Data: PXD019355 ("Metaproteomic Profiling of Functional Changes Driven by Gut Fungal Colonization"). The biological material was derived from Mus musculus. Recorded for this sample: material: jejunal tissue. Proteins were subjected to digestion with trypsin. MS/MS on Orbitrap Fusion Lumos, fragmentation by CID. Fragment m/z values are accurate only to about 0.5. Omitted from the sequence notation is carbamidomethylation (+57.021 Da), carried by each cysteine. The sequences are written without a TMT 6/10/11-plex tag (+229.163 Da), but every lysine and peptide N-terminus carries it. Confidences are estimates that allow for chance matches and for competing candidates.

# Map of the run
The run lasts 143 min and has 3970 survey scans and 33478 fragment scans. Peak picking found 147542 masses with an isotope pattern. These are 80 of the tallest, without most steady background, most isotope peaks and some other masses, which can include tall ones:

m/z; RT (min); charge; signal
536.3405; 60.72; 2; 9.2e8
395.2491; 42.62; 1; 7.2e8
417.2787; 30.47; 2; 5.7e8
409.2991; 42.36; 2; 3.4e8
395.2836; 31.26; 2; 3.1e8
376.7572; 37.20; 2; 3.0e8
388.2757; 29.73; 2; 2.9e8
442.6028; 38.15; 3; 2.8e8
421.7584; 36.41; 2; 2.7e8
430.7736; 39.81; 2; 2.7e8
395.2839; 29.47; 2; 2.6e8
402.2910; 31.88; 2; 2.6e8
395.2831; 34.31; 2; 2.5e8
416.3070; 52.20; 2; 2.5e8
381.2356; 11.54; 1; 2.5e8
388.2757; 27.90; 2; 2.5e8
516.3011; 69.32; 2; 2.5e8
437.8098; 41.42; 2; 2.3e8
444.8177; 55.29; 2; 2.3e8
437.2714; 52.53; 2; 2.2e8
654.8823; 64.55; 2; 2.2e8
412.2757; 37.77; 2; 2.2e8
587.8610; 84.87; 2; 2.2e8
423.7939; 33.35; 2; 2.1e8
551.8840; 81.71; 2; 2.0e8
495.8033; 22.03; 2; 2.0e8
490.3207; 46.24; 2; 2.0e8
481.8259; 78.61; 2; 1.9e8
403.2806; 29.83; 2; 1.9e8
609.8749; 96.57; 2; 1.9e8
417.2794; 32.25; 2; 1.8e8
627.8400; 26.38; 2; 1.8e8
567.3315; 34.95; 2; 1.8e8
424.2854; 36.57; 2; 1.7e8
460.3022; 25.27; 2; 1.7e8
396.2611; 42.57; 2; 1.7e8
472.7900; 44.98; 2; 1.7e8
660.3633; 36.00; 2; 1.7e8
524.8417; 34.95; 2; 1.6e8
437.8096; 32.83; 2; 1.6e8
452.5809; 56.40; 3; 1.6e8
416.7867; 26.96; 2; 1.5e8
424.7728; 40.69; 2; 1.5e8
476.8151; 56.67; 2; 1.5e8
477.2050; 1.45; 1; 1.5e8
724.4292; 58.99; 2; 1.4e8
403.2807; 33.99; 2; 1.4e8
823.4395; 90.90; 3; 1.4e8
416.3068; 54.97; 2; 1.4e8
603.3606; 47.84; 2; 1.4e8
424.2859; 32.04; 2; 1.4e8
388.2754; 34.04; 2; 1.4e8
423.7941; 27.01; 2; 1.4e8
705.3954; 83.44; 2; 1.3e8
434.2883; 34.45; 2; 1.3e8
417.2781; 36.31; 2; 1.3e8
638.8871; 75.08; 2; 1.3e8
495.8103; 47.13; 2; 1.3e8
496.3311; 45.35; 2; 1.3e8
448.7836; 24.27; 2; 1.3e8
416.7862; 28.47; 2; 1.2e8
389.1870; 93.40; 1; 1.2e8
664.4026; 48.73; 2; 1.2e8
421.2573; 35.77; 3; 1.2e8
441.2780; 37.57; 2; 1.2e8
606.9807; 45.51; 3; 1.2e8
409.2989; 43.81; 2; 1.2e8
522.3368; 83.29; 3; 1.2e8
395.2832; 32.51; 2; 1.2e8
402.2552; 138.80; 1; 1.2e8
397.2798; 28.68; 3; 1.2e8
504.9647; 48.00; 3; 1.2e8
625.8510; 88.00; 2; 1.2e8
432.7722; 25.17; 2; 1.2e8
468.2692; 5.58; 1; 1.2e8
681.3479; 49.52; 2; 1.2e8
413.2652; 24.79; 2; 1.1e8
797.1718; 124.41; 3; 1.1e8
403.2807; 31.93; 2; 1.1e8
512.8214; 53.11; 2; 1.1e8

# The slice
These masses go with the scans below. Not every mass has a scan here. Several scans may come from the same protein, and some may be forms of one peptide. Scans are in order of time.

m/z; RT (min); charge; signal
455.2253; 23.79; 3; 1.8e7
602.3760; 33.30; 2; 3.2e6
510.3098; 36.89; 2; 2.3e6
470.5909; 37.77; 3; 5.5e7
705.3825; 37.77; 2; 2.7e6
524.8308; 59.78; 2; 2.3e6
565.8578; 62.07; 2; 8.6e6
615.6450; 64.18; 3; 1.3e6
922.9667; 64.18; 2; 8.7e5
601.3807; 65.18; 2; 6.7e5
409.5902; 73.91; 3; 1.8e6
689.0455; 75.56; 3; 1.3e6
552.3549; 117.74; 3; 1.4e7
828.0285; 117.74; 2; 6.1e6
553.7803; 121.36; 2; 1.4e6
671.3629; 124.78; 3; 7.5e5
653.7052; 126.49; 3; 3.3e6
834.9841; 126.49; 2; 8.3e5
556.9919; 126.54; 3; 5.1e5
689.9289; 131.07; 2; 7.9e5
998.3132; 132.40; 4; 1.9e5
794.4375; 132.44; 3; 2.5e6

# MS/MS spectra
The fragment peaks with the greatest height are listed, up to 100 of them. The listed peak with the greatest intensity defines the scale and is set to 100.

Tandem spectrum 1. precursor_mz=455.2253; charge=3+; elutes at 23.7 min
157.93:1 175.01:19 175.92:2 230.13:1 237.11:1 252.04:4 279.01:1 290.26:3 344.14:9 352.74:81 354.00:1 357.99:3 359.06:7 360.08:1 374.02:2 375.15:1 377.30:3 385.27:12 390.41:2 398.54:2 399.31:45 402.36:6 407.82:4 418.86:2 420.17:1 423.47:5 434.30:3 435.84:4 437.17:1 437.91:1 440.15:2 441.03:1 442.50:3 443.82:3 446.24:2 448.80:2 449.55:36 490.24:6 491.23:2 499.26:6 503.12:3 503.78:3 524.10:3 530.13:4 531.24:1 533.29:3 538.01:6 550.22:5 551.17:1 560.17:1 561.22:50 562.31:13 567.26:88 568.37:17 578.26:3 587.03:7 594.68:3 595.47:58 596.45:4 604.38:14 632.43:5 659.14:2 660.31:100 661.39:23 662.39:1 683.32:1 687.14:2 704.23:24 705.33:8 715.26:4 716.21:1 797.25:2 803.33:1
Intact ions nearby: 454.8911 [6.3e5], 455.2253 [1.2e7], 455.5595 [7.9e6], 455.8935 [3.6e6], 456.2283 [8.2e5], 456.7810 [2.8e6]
What it could be: {"EMAVHNYDR": "confident"}
Source protein: Microsomal triglyceride transfer protein large subunit (Mttp, O08601)
Assignments:
y1+ 175.01
y4+ 567.26
y5+ 704.23
y5++ 352.74
y6+ 803.33
y6++ 402.36
y8++ 503.12
b1+ 359.06
b2+ 490.24
b3+ 561.22
b4+ 660.31
b5++ 399.31
b8++ 595.47
a3+ 533.29
y5-NH3++ or y5-H2O++ 344.14
prec-H2O+++ 449.55
b1+ 13C 360.08
b2+ 13C 491.23
b3+ 13C 562.31
y4+ 13C 568.37
b4+ 13C 661.39
y5+ 13C 705.33

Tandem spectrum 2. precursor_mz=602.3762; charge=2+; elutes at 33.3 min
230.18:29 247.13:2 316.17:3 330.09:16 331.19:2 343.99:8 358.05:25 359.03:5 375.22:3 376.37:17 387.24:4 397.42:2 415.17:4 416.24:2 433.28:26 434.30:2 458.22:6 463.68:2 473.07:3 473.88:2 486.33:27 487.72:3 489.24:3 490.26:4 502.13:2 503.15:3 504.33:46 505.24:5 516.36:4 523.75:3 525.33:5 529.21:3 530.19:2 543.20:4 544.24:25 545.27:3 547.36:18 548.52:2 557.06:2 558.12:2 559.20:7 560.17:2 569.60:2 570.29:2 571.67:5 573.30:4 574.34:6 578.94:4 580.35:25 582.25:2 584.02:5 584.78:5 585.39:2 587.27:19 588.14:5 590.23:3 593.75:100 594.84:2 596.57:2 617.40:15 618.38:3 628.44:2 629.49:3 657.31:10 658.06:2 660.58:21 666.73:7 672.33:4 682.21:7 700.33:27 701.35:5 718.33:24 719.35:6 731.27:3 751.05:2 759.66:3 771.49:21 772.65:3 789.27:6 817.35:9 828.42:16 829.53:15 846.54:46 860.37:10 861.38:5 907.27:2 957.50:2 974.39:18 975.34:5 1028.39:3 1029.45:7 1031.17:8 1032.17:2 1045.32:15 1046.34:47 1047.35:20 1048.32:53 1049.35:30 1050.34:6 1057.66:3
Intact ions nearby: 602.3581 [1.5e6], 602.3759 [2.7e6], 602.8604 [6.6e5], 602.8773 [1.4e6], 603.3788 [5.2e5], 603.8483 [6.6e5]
What it could be: {"QQTIAGK": "confident"}
Source protein: Microsomal triglyceride transfer protein large subunit (Mttp, O08601)
Assignments:
y1+ 376.37
y2+ 433.28
y3+ 504.33
y4+ 617.40
y5+ 718.33
y6+ 846.54
b1+ 358.05
b3+ 587.27
b4+ 700.33
b5+ 771.49
b6+ 828.42
b3-NH3+ 570.29
a1+ 330.09
a2+ 458.22
b2+ or y3-H2O+ 486.33
prec-H2O++ 593.75
b1+ 13C 359.03
y2+ 13C 434.30
y3+ 13C 505.24
b3+ 13C 588.14
y4+ 13C 618.38
y5+ 13C 719.35
b5+ 13C 772.65

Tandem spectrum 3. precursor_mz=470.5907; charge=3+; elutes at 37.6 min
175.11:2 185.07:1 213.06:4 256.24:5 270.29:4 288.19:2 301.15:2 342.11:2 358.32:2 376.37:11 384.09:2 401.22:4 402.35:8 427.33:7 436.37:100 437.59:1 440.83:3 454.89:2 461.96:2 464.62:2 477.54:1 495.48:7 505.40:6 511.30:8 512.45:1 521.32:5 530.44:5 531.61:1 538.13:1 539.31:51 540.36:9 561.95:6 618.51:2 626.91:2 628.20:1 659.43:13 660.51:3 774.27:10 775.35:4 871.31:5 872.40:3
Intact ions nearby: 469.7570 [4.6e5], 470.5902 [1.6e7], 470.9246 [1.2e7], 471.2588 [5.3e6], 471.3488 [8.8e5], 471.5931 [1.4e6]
What it could be: {"ATHPDEELLR": "confident"}
Source protein: Microsomal triglyceride transfer protein large subunit (Mttp, O08601)
Assignments:
y3+ 401.22
y4+ 530.44
y5+ 659.43
y6+ 774.27
y7+ 871.31
y7++ 436.37
b2+ 402.35
b3+ 539.31
b5++ 376.37
b6++ 440.83
b8++ 561.95
y7-H2O++ 427.33
b3-H2O+ 521.32
a3+ 511.30
prec-H2O+++ 464.62
y4+ 13C 531.61
b3+ 13C 540.36
y5+ 13C 660.51
y6+ 13C 775.35
y7+ 13C 872.40

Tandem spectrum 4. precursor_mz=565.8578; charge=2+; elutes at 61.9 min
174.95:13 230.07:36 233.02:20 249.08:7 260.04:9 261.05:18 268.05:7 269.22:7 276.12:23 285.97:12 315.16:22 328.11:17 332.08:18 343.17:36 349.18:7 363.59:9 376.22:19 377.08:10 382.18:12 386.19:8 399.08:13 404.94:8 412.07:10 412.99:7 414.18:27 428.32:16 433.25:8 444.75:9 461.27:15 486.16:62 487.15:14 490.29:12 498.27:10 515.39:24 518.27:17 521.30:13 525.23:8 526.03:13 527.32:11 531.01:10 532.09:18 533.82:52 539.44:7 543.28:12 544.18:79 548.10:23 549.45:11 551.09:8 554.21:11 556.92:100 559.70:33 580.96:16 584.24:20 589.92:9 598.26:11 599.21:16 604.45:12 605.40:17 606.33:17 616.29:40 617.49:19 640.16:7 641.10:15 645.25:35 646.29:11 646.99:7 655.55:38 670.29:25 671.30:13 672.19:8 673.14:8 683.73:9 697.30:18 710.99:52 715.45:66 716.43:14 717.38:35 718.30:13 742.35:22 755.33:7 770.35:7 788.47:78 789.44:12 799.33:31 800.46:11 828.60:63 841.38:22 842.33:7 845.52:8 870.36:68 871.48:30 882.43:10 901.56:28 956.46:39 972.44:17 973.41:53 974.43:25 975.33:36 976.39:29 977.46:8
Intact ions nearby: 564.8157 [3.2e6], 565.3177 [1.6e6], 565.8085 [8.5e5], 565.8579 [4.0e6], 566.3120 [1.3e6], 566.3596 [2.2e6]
What it could be: {"LATTVLQR": "confident"}
Source protein: Microsomal triglyceride transfer protein large subunit (Mttp, O08601)
Assignments:
y1+ 174.95
y5+ 616.29
y6+ 717.38
y7+ 788.47
b1+ 343.17
b2+ 414.18
b5+ 715.45
b6+ 828.60
b7+ 956.46
y7-H2O+ 770.35
a1+ 315.16
a2+ 386.19
y4-NH3+ or b3-NH3+ 498.27
b3+ or y4+ 515.39
b4-H2O+ or y5-H2O+ 598.26
prec-H2O++ 556.92
y5+ 13C 617.49
b5+ 13C 716.43
y6+ 13C 718.30
y7+ 13C 789.44

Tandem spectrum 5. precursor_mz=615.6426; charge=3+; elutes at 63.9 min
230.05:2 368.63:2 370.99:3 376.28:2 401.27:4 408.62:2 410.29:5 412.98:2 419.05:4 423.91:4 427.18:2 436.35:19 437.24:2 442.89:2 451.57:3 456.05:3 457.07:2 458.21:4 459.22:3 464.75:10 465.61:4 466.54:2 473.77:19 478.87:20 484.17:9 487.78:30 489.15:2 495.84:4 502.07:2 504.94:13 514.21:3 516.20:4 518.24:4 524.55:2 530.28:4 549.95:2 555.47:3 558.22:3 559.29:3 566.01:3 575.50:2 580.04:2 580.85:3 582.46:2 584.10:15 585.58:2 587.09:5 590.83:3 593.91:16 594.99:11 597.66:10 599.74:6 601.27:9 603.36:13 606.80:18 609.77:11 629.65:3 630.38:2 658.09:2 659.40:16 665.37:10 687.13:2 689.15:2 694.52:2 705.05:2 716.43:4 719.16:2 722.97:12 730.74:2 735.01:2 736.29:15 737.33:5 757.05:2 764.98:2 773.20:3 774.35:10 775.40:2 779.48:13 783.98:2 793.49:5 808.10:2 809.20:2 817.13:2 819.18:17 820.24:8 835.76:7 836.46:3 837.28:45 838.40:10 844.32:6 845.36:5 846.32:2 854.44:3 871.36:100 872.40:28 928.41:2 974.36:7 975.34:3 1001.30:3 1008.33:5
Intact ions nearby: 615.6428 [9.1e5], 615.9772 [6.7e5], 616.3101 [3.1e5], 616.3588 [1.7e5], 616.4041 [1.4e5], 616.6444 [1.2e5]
Against scan 3, the neutral mass is about 435.16 Da heavier. Shared peaks include that scan's y3+, y4+, y5+, y6+, y7+ and y7++. Moved by the same mass, divided by the ion's charge: that scan's b2+ to 837.28 (b6+ here), b3+ to 974.36 (b7+ here), b5++ to 593.91 (b9++ here), b8++ to 779.48 (b12++ here).
What it could be: {"ACGFATHPDEELLR": "confident"}
Source protein: Microsomal triglyceride transfer protein large subunit (Mttp, O08601)
Assignments:
y3+ 401.27
y4+ 530.28
y5+ 659.40
y6+ 774.35
y7+ 871.36
y7++ 436.35
y8+ 1008.33
y8++ 504.94
y9++ 555.47
y10++ 590.83
b3+ 518.24
b4+ 665.37
b5+ 736.29
b6+ 837.28
b7+ 974.36
b7++ 487.78
b9++ 593.91
b11++ 722.97
b12++ 779.48
b7-H2O++ 478.87
prec-H2O+++ 609.77
b5+ 13C 737.33
y6+ 13C 775.40
b6+ 13C 838.40
y7+ 13C 872.40
b7+ 13C 975.34

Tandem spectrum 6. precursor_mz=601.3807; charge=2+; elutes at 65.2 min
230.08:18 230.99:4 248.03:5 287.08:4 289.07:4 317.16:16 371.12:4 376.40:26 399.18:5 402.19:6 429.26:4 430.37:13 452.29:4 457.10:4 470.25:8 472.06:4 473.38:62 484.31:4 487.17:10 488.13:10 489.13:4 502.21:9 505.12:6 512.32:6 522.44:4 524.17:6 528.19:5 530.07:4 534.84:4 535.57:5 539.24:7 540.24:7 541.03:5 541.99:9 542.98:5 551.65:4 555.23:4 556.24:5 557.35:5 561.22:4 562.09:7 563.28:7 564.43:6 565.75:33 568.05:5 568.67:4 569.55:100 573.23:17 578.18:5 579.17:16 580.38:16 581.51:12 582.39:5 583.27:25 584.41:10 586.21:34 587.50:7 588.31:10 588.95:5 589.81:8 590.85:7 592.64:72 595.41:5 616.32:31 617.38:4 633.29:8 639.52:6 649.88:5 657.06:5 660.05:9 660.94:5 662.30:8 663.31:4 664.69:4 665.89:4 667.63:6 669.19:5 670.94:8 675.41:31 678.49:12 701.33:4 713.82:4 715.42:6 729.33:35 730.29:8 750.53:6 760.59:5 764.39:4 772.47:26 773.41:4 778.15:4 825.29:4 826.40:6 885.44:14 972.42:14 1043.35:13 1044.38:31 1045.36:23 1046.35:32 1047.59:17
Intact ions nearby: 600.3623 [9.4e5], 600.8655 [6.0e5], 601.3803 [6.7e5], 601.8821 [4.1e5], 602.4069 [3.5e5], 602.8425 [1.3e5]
What it could be: {"SIGELPK": "confident"}
Source protein: Microsomal triglyceride transfer protein large subunit (Mttp, O08601)
Assignments:
y1+ 376.40
y2+ 473.38
y3+ 586.21
y4+ 715.42
y5+ 772.47
y6+ 885.44
b1+ 317.16
b2+ 430.37
b3+ 487.17
b4+ 616.32
b5+ 729.33
b6+ 826.40
a2+ 402.19
a4+ 588.31
prec-H2O++ 592.64
b4+ 13C 617.38
b5+ 13C 730.29
y5+ 13C 773.41

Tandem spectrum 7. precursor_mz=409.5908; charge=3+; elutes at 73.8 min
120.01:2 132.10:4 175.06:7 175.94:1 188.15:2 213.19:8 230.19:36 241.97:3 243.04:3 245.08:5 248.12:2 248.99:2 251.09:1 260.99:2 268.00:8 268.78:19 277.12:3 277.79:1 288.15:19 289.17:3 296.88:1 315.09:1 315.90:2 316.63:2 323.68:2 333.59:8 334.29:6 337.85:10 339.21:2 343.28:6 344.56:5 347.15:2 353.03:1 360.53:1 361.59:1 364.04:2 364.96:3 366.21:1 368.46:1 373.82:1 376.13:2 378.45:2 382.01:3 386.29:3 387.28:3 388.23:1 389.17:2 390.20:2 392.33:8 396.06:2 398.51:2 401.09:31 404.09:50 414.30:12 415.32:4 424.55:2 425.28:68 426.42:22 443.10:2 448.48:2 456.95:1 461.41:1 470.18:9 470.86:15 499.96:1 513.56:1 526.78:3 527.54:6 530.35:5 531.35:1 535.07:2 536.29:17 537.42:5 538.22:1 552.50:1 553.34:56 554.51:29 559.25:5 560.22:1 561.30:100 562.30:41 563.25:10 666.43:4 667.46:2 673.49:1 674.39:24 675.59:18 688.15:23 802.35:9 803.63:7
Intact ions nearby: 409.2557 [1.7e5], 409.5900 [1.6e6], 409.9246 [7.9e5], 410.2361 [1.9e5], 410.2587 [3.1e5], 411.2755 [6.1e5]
What it could be: {"LAFIQHLR": "confident"}
Source protein: Microsomal triglyceride transfer protein large subunit (Mttp, O08601)
Assignments:
y1+ 175.06
y2+ 288.15
y3+ 425.28
y3++ 213.19
y4+ 553.34
y4++ 277.12
y5+ 666.43
b1+ 343.28
b2+ 414.30
b3+ 561.30
b4+ 674.39
b4++ 337.85
b5+ 802.35
b6++ 470.18
b7++ 526.78
y4-NH3+ 536.29
a2+ 386.29
imm. F 120.01
b2+ 13C 415.32
y3+ 13C 426.42
y4-NH3+ 13C 537.42
b3+ 13C 562.30
y5+ 13C 667.46

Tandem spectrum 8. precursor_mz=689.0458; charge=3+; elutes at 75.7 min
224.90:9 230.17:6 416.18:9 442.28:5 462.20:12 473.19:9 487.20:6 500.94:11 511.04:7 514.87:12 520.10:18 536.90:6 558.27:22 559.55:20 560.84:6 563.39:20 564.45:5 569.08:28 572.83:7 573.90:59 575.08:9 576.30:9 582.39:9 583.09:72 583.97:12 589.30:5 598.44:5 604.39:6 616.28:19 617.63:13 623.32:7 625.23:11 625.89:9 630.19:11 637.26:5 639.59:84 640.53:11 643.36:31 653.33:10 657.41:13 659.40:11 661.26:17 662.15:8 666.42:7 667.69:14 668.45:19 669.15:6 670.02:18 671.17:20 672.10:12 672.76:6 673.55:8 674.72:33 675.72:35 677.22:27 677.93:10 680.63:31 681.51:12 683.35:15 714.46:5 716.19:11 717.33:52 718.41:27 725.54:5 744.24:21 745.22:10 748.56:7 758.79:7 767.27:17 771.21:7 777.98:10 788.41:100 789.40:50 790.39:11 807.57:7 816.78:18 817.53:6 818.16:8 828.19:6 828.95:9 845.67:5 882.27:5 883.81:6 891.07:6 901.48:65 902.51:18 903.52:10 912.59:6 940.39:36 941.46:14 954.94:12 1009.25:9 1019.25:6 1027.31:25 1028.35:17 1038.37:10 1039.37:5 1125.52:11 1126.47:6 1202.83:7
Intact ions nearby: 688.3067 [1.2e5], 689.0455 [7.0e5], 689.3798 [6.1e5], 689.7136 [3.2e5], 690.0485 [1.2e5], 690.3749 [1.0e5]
Against scan 4, the neutral mass is about 934.41 Da heavier. Shared peaks include scan 4's y5+, y6+ and y7+.
What it could be: {"AEAGEGPVSHLATTVLQR": "confident"}
Source protein: Microsomal triglyceride transfer protein large subunit (Mttp, O08601)
Assignments:
y3+ 416.18
y5+ 616.28
y6+ 717.33
y7+ 788.41
y8+ 901.48
y10+ 1125.52
y10++ 563.39
y12++ 661.26
b4+ 558.27
b6+ 744.24
b8+ 940.39
b10++ 583.09
b11++ 639.59
b12++ 674.72
b13++ 725.54
b10-H2O++ 573.90
a3+ 473.19
y6+ 13C 718.41
b6+ 13C 745.22
y7+ 13C 789.40
y8+ 13C 902.51
b8+ 13C 941.46
y10+ 13C 1126.47

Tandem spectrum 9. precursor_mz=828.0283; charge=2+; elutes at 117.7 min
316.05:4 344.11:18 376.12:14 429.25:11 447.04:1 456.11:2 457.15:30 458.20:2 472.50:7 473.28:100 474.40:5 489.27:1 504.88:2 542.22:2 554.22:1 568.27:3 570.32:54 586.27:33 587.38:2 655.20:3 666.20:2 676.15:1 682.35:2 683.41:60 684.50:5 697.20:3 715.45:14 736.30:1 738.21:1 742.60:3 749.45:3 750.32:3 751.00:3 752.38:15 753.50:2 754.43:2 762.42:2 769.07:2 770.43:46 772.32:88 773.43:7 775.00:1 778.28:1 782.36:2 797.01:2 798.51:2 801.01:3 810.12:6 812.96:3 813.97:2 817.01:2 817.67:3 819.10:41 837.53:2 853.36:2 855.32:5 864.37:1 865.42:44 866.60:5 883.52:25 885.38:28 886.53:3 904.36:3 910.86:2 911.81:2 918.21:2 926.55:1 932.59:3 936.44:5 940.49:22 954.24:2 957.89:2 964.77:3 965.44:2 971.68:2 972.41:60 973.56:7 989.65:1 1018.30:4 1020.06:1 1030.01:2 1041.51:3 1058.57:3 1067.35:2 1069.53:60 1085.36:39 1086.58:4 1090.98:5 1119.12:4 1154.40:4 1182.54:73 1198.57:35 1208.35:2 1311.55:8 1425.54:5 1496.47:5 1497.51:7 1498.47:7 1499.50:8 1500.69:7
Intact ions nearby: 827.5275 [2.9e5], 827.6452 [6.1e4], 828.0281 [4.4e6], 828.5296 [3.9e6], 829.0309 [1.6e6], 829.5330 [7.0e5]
Compared with scan 6, the neutral mass is about 453.30 Da heavier. Recurring here: scan 6's y1+, y2+, y3+, y4+, y5+ and y6+. Shifted by that mass: that scan's b1+ to 770.43 (b5+ here), b2+ to 883.52 (b6+ here), b3+ to 940.49 (b7+ here), b4+ to 1069.53 (b8+ here), b5+ to 1182.54 (b9+ here).
What it could be: {"NILLSIGELPK": "confident"}
Source protein: Microsomal triglyceride transfer protein large subunit (Mttp, O08601)
Assignments:
y1+ 376.12
y2+ 473.28
y3+ 586.27
y4+ 715.45
y5+ 772.32
y6+ 885.38
y7+ 972.41
y8+ 1085.36
y9+ 1198.57
y10+ 1311.55
b1+ 344.11
b2+ 457.15
b3+ 570.32
b4+ 683.41
b5+ 770.43
b6+ 883.52
b7+ 940.49
b8+ 1069.53
b9+ 1182.54
y2-NH3+ 456.11
y3-H2O+ 568.27
y5-H2O+ 754.43
b5-H2O+ 752.38
b6-H2O+ 865.42
a1+ 316.05
a2+ 429.25
a3+ 542.22
a4+ 655.20
a8+ 1041.51
prec-H2O++ 819.10
b2+ 13C 458.20
y2+ 13C 474.40
y3+ 13C 587.38
b4+ 13C 684.50
b5-H2O+ 13C 753.50
y5+ 13C 773.43
b6-H2O+ 13C 866.60
y6+ 13C 886.53
y7+ 13C 973.56

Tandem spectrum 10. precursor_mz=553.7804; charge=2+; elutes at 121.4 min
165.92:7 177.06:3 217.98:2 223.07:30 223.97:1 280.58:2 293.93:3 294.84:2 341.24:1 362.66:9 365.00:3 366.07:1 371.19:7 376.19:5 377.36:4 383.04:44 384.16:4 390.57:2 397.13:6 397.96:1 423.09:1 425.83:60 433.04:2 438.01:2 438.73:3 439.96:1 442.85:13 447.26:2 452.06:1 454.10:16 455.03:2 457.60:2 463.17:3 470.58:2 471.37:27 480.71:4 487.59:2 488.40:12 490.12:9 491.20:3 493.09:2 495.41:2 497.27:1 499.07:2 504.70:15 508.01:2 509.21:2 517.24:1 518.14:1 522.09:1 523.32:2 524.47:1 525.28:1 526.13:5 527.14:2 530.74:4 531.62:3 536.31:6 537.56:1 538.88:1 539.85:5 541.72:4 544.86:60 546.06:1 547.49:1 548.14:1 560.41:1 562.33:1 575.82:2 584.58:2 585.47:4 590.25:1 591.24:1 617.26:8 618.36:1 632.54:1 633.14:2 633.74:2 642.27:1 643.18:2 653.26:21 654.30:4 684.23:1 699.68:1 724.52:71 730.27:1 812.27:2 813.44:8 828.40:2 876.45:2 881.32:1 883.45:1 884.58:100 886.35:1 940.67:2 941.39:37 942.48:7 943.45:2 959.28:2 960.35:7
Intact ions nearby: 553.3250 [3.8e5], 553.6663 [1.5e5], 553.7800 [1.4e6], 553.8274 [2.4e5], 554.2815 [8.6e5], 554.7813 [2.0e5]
What it could be: {"FLYACGF": "confident"}
Source protein: Microsomal triglyceride transfer protein large subunit (Mttp, O08601)
Assignments:
y1+ 165.92
y2+ 223.07
y3+ 383.04
y4+ 454.10
y5+ 617.26
b2+ 490.12
b3+ 653.26
b4+ 724.52
b5+ 884.58
b6+ 941.39
y3-H2O+ 365.00
prec-H2O++ 544.86
y3+ 13C 384.16
y4+ 13C 455.03
b2+ 13C 491.20
y5+ 13C 618.36
b3+ 13C 654.30
b6+ 13C 942.48

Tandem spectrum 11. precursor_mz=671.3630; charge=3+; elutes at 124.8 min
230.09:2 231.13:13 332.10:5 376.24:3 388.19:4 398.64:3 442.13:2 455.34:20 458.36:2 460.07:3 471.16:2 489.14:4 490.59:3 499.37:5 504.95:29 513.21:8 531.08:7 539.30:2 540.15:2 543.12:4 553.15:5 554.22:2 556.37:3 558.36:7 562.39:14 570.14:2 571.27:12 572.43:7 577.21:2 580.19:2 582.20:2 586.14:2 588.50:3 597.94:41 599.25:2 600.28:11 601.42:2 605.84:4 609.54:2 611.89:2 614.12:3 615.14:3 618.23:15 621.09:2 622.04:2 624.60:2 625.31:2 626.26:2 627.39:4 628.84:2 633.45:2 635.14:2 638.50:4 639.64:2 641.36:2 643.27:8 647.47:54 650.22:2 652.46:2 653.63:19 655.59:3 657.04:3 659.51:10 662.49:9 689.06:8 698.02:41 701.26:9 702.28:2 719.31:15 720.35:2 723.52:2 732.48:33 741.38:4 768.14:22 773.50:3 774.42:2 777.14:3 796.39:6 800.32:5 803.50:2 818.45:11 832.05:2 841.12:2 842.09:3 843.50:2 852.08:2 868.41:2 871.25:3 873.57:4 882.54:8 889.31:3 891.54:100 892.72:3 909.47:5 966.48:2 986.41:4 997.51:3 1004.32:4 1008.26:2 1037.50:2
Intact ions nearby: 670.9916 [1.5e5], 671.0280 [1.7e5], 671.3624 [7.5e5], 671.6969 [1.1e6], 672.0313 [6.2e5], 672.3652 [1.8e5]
What it could be: {"EVLPQLVDAVTSAQTPD": "confident"}
Source protein: Microsomal triglyceride transfer protein large subunit (Mttp, O08601)
Assignments:
y2+ 231.13
y3+ 332.10
y4+ 460.07
y5+ 531.08
y6+ 618.23
y7+ 719.31
y8+ 818.45
y9+ 889.31
y10+ 1004.32
b2+ 458.36
b3+ 571.27
b5+ 796.39
b6+ 909.47
b6++ 455.34
b7++ 504.95
b8++ 562.39
b9++ 597.94
b10++ 647.47
b11++ 698.02
b15++ 891.54
y6-H2O+ 600.28
y7-H2O+ 701.26
b11-H2O++ 689.06
b12-H2O++ 732.48
b13-H2O++ 768.14
b15-H2O++ 882.54
y6-H2O+ 13C 601.42
y7+ 13C 720.35

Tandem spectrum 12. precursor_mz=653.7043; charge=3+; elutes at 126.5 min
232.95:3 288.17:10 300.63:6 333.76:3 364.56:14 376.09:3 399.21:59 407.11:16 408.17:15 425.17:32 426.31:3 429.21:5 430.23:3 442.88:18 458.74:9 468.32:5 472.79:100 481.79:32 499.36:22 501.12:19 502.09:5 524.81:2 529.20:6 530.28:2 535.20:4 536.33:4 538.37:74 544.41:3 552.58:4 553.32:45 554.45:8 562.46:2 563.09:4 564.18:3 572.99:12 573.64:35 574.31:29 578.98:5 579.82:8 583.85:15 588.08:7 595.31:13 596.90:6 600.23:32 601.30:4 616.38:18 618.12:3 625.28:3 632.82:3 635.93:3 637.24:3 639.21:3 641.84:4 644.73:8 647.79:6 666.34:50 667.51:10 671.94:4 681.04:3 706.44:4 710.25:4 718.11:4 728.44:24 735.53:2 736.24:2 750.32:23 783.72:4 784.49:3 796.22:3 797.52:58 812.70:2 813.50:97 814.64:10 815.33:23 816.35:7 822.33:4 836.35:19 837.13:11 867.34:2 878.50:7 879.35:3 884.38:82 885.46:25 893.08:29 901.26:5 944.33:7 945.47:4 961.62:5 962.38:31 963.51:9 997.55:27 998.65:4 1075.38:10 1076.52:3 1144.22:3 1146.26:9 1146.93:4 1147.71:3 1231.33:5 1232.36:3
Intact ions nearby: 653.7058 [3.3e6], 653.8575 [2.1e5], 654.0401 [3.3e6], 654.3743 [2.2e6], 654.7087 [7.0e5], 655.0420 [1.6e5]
Against scan 7, this peptide measures about 732.34 Da heavier. Shared peaks include scan 7's y2+, y3+, y4+ and y5+. Shifted by that mass, divided by the ion's charge: scan 7's b1+ to 1075.38 (b8+ here), b6++ to 836.35 (b13++ here), b7++ to 893.08 (b14++ here).
What it could be: {"AEAVQSFLAFIQHLR": "confident"}
Source protein: Microsomal triglyceride transfer protein large subunit (Mttp, O08601)
Assignments:
y2+ 288.17
y3+ 425.17
y4+ 553.32
y5+ 666.34
y6+ 813.50
y7+ 884.38
y7++ 442.88
y8+ 997.55
y8++ 499.36
y9++ 572.99
y10++ 616.38
b3+ 501.12
b4+ 600.23
b5+ 728.44
b6+ 815.33
b7+ 962.38
b7++ 481.79
b8+ 1075.38
b8++ 538.37
b9++ 573.64
b13++ 836.35
b14++ 893.08
y4-H2O+ 535.20
b7-H2O++ 472.79
y6++ or y3-H2O+ 407.11
y3+ 13C 426.31
b3+ 13C 502.09
y4+ 13C 554.45
b4+ 13C 601.30
y5+ 13C 667.51
y6+ 13C 814.64
b6+ 13C 816.35
y7+ 13C 885.46
b7+ 13C 963.51
y8+ 13C 998.65
b8+ 13C 1076.52

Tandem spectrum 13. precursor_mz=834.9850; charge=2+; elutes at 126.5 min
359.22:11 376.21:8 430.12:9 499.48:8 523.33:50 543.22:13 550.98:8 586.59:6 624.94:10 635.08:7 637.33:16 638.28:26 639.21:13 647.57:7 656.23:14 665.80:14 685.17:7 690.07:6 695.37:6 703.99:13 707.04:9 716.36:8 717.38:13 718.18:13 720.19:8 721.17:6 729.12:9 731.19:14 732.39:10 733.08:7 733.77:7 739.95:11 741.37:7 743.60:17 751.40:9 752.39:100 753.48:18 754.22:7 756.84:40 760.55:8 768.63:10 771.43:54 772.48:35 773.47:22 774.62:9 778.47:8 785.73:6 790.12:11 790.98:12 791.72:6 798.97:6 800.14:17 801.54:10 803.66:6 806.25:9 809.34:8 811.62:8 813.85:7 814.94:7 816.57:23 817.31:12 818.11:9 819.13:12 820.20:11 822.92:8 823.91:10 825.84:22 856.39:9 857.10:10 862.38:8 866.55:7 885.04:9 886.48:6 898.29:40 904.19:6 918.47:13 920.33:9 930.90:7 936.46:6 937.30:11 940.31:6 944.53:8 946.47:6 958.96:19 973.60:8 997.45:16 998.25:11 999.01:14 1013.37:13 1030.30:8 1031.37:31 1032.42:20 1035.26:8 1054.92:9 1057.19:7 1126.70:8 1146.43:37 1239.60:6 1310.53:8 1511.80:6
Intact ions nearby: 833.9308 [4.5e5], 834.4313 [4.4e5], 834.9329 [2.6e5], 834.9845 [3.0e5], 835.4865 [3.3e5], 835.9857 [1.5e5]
What it could be: {"EAILDFLDFK": "confident"}
Source protein: Microsomal triglyceride transfer protein large subunit (Mttp, O08601)
Assignments:
y1+ 376.21
y2+ 523.33
y4+ 751.40
y5+ 898.29
y6+ 1013.37
y8+ 1239.60
y9+ 1310.53
b2+ 430.12
b3+ 543.22
b4+ 656.23
b5+ 771.43
b6+ 918.47
b7+ 1031.37
b8+ 1146.43
b1+ or y1-NH3+ 359.22
y3+ or b4-H2O+ 638.28
prec-H2O++ 825.84
b7+ 13C 1032.42

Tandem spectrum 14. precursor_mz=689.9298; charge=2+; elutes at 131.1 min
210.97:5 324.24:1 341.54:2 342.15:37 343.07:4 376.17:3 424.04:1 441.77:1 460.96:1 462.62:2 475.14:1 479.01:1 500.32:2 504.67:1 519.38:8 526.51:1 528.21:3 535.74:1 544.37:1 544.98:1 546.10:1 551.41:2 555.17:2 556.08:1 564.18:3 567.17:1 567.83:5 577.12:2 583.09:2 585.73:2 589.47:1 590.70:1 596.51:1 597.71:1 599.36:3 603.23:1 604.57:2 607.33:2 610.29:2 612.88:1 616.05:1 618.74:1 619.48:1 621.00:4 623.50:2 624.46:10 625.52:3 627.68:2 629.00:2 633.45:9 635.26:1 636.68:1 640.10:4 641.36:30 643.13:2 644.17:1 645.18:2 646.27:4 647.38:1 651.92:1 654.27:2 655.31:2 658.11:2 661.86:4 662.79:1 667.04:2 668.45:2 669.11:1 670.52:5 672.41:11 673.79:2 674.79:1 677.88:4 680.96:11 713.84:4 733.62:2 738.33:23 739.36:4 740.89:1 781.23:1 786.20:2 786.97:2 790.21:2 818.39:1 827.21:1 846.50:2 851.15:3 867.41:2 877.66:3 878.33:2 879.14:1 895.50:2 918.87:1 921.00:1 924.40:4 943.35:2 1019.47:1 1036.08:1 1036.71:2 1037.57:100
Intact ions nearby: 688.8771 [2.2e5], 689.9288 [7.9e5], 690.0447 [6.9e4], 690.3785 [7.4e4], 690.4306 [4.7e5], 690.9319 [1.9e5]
What it could be: {"NALLPEGIPLL": "confident"}
Source protein: Microsomal triglyceride transfer protein large subunit (Mttp, O08601)
Assignments:
y3+ 342.15
b3+ 528.21
b6+ 867.41
b7+ 924.40
b8+ 1037.57
a3+ 500.32
b4-NH3+ or b10++ 624.46
b4+ or y6+ 641.36
y7+ or b5+ 738.33
prec-H2O++ 680.96

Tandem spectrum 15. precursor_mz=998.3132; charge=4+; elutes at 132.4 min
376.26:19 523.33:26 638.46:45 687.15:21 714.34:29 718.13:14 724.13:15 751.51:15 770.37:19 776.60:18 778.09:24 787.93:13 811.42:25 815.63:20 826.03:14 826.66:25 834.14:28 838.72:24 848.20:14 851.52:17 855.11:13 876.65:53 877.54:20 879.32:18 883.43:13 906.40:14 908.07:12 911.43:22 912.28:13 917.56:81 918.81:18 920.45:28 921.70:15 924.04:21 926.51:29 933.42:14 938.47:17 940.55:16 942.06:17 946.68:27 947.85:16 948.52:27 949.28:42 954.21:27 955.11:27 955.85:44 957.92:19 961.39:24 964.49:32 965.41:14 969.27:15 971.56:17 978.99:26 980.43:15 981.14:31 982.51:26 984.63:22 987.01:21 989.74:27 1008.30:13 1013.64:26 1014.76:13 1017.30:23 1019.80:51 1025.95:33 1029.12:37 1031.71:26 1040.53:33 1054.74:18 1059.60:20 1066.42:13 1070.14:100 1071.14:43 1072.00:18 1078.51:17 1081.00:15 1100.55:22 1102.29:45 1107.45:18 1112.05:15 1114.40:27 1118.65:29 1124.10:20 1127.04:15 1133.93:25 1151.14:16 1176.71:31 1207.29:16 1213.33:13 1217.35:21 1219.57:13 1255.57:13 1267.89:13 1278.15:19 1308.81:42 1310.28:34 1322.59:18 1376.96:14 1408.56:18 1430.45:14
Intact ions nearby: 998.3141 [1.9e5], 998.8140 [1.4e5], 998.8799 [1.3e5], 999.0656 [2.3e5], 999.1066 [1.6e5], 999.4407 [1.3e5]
Relative to scan 13, the neutral mass is about 2321.27 Da heavier. Recurring here: that scan's y1+, y2+, y4+ and y6+.
What it could be: {"KEVLPQLVDAVTSAQTPDSLEAILDFLDFK": "confident"}
Source protein: Microsomal triglyceride transfer protein large subunit (Mttp, O08601)
Assignments:
y1+ 376.26
y2+ 523.33
y3+ 638.46
y4+ 751.51
y6+ 1013.64
b3+ 815.63
b5+ 1025.95
b10++ 776.60
b12++ 876.65
b14++ 955.85
b15++ 1019.80
b16++ 1070.14
b17++ 1118.65
y6+ 13C 1014.76

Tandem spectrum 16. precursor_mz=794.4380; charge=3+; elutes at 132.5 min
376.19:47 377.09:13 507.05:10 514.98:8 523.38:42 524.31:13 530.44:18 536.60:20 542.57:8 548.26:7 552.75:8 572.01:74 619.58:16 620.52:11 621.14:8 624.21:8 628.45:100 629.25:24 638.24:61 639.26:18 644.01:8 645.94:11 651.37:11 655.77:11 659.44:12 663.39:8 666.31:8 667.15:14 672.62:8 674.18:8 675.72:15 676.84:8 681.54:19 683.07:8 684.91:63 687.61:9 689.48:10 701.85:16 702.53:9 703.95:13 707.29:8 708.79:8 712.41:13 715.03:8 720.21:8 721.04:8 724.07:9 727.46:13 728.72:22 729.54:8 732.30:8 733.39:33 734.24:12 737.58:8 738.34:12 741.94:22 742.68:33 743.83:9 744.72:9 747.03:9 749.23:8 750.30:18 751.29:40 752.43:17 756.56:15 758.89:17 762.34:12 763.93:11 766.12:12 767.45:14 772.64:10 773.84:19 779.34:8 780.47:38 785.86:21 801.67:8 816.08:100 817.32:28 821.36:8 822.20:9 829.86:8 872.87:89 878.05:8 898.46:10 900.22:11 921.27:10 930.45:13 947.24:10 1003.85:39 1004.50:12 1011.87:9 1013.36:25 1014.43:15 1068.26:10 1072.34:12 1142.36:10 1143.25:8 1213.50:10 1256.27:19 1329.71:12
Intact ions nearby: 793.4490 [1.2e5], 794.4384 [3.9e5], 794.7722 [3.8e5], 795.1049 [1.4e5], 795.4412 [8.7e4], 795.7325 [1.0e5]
Compared with scan 13, this peptide measures about 712.34 Da heavier. The peaks in common include scan 13's y1+, y2+, y4+, y5+ and y6+. Shifted by that mass: scan 13's b2+ to 1142.36 (b9+ here).
What it could be: {"AQTPDSLEAILDFLDFK": "confident"}
Source protein: Microsomal triglyceride transfer protein large subunit (Mttp, O08601)
Assignments:
y1+ 376.19
y2+ 523.38
y3+ 638.24
y4+ 751.29
y5+ 898.46
y6+ 1013.36
y9++ 655.77
y10++ 720.21
y13++ 878.05
b9+ 1142.36
b9++ 572.01
b10++ 628.45
b11++ 684.91
b12++ 742.68
b13++ 816.08
b14++ 872.87
b16++ 1003.85
y3-NH3+ 621.14
b12-H2O++ or y4-H2O+ 733.39
y1+ 13C 377.09
y2+ 13C 524.31
y3+ 13C 639.26
y4+ 13C 752.43
y6+ 13C 1014.43
b9+ 13C 1143.25

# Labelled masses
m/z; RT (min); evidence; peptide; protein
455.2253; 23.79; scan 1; EMAVHNYDR; Mttp
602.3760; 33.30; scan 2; QQTIAGK; Mttp
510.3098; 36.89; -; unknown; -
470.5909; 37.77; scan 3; ATHPDEELLR; Mttp
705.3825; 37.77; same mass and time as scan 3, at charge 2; ATHPDEELLR; Mttp
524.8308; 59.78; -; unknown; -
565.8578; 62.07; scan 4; LATTVLQR; Mttp
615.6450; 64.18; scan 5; ACGFATHPDEELLR; Mttp
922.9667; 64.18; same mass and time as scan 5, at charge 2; ACGFATHPDEELLR; Mttp
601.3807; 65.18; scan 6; SIGELPK; Mttp
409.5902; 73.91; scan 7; LAFIQHLR; Mttp
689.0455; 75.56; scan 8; AEAGEGPVSHLATTVLQR; Mttp
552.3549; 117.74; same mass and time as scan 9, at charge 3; NILLSIGELPK; Mttp
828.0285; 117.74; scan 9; NILLSIGELPK; Mttp
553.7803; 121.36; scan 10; FLYACGF; Mttp
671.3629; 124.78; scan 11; EVLPQLVDAVTSAQTPD; Mttp
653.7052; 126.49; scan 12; AEAVQSFLAFIQHLR; Mttp
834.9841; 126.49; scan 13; EAILDFLDFK; Mttp
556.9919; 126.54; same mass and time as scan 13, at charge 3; EAILDFLDFK; Mttp
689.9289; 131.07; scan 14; NALLPEGIPLL; Mttp
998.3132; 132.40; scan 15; KEVLPQLVDAVTSAQTPDSLEAILDFLDFK; Mttp
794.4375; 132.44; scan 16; AQTPDSLEAILDFLDFK; Mttp

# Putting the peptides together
- Scans 1, 2, 3, 4, 5, 6, 7, 8, 9, 10, 11, 12, 13, 14, 15 and 16: 16 peptides of Microsomal triglyceride transfer protein large subunit (Mttp, O08601). These scans cover residues 243-249, 323-337, 353-382, 393-409, 479-489, 493-510, 558-568 and 598-606 of its 894 residues.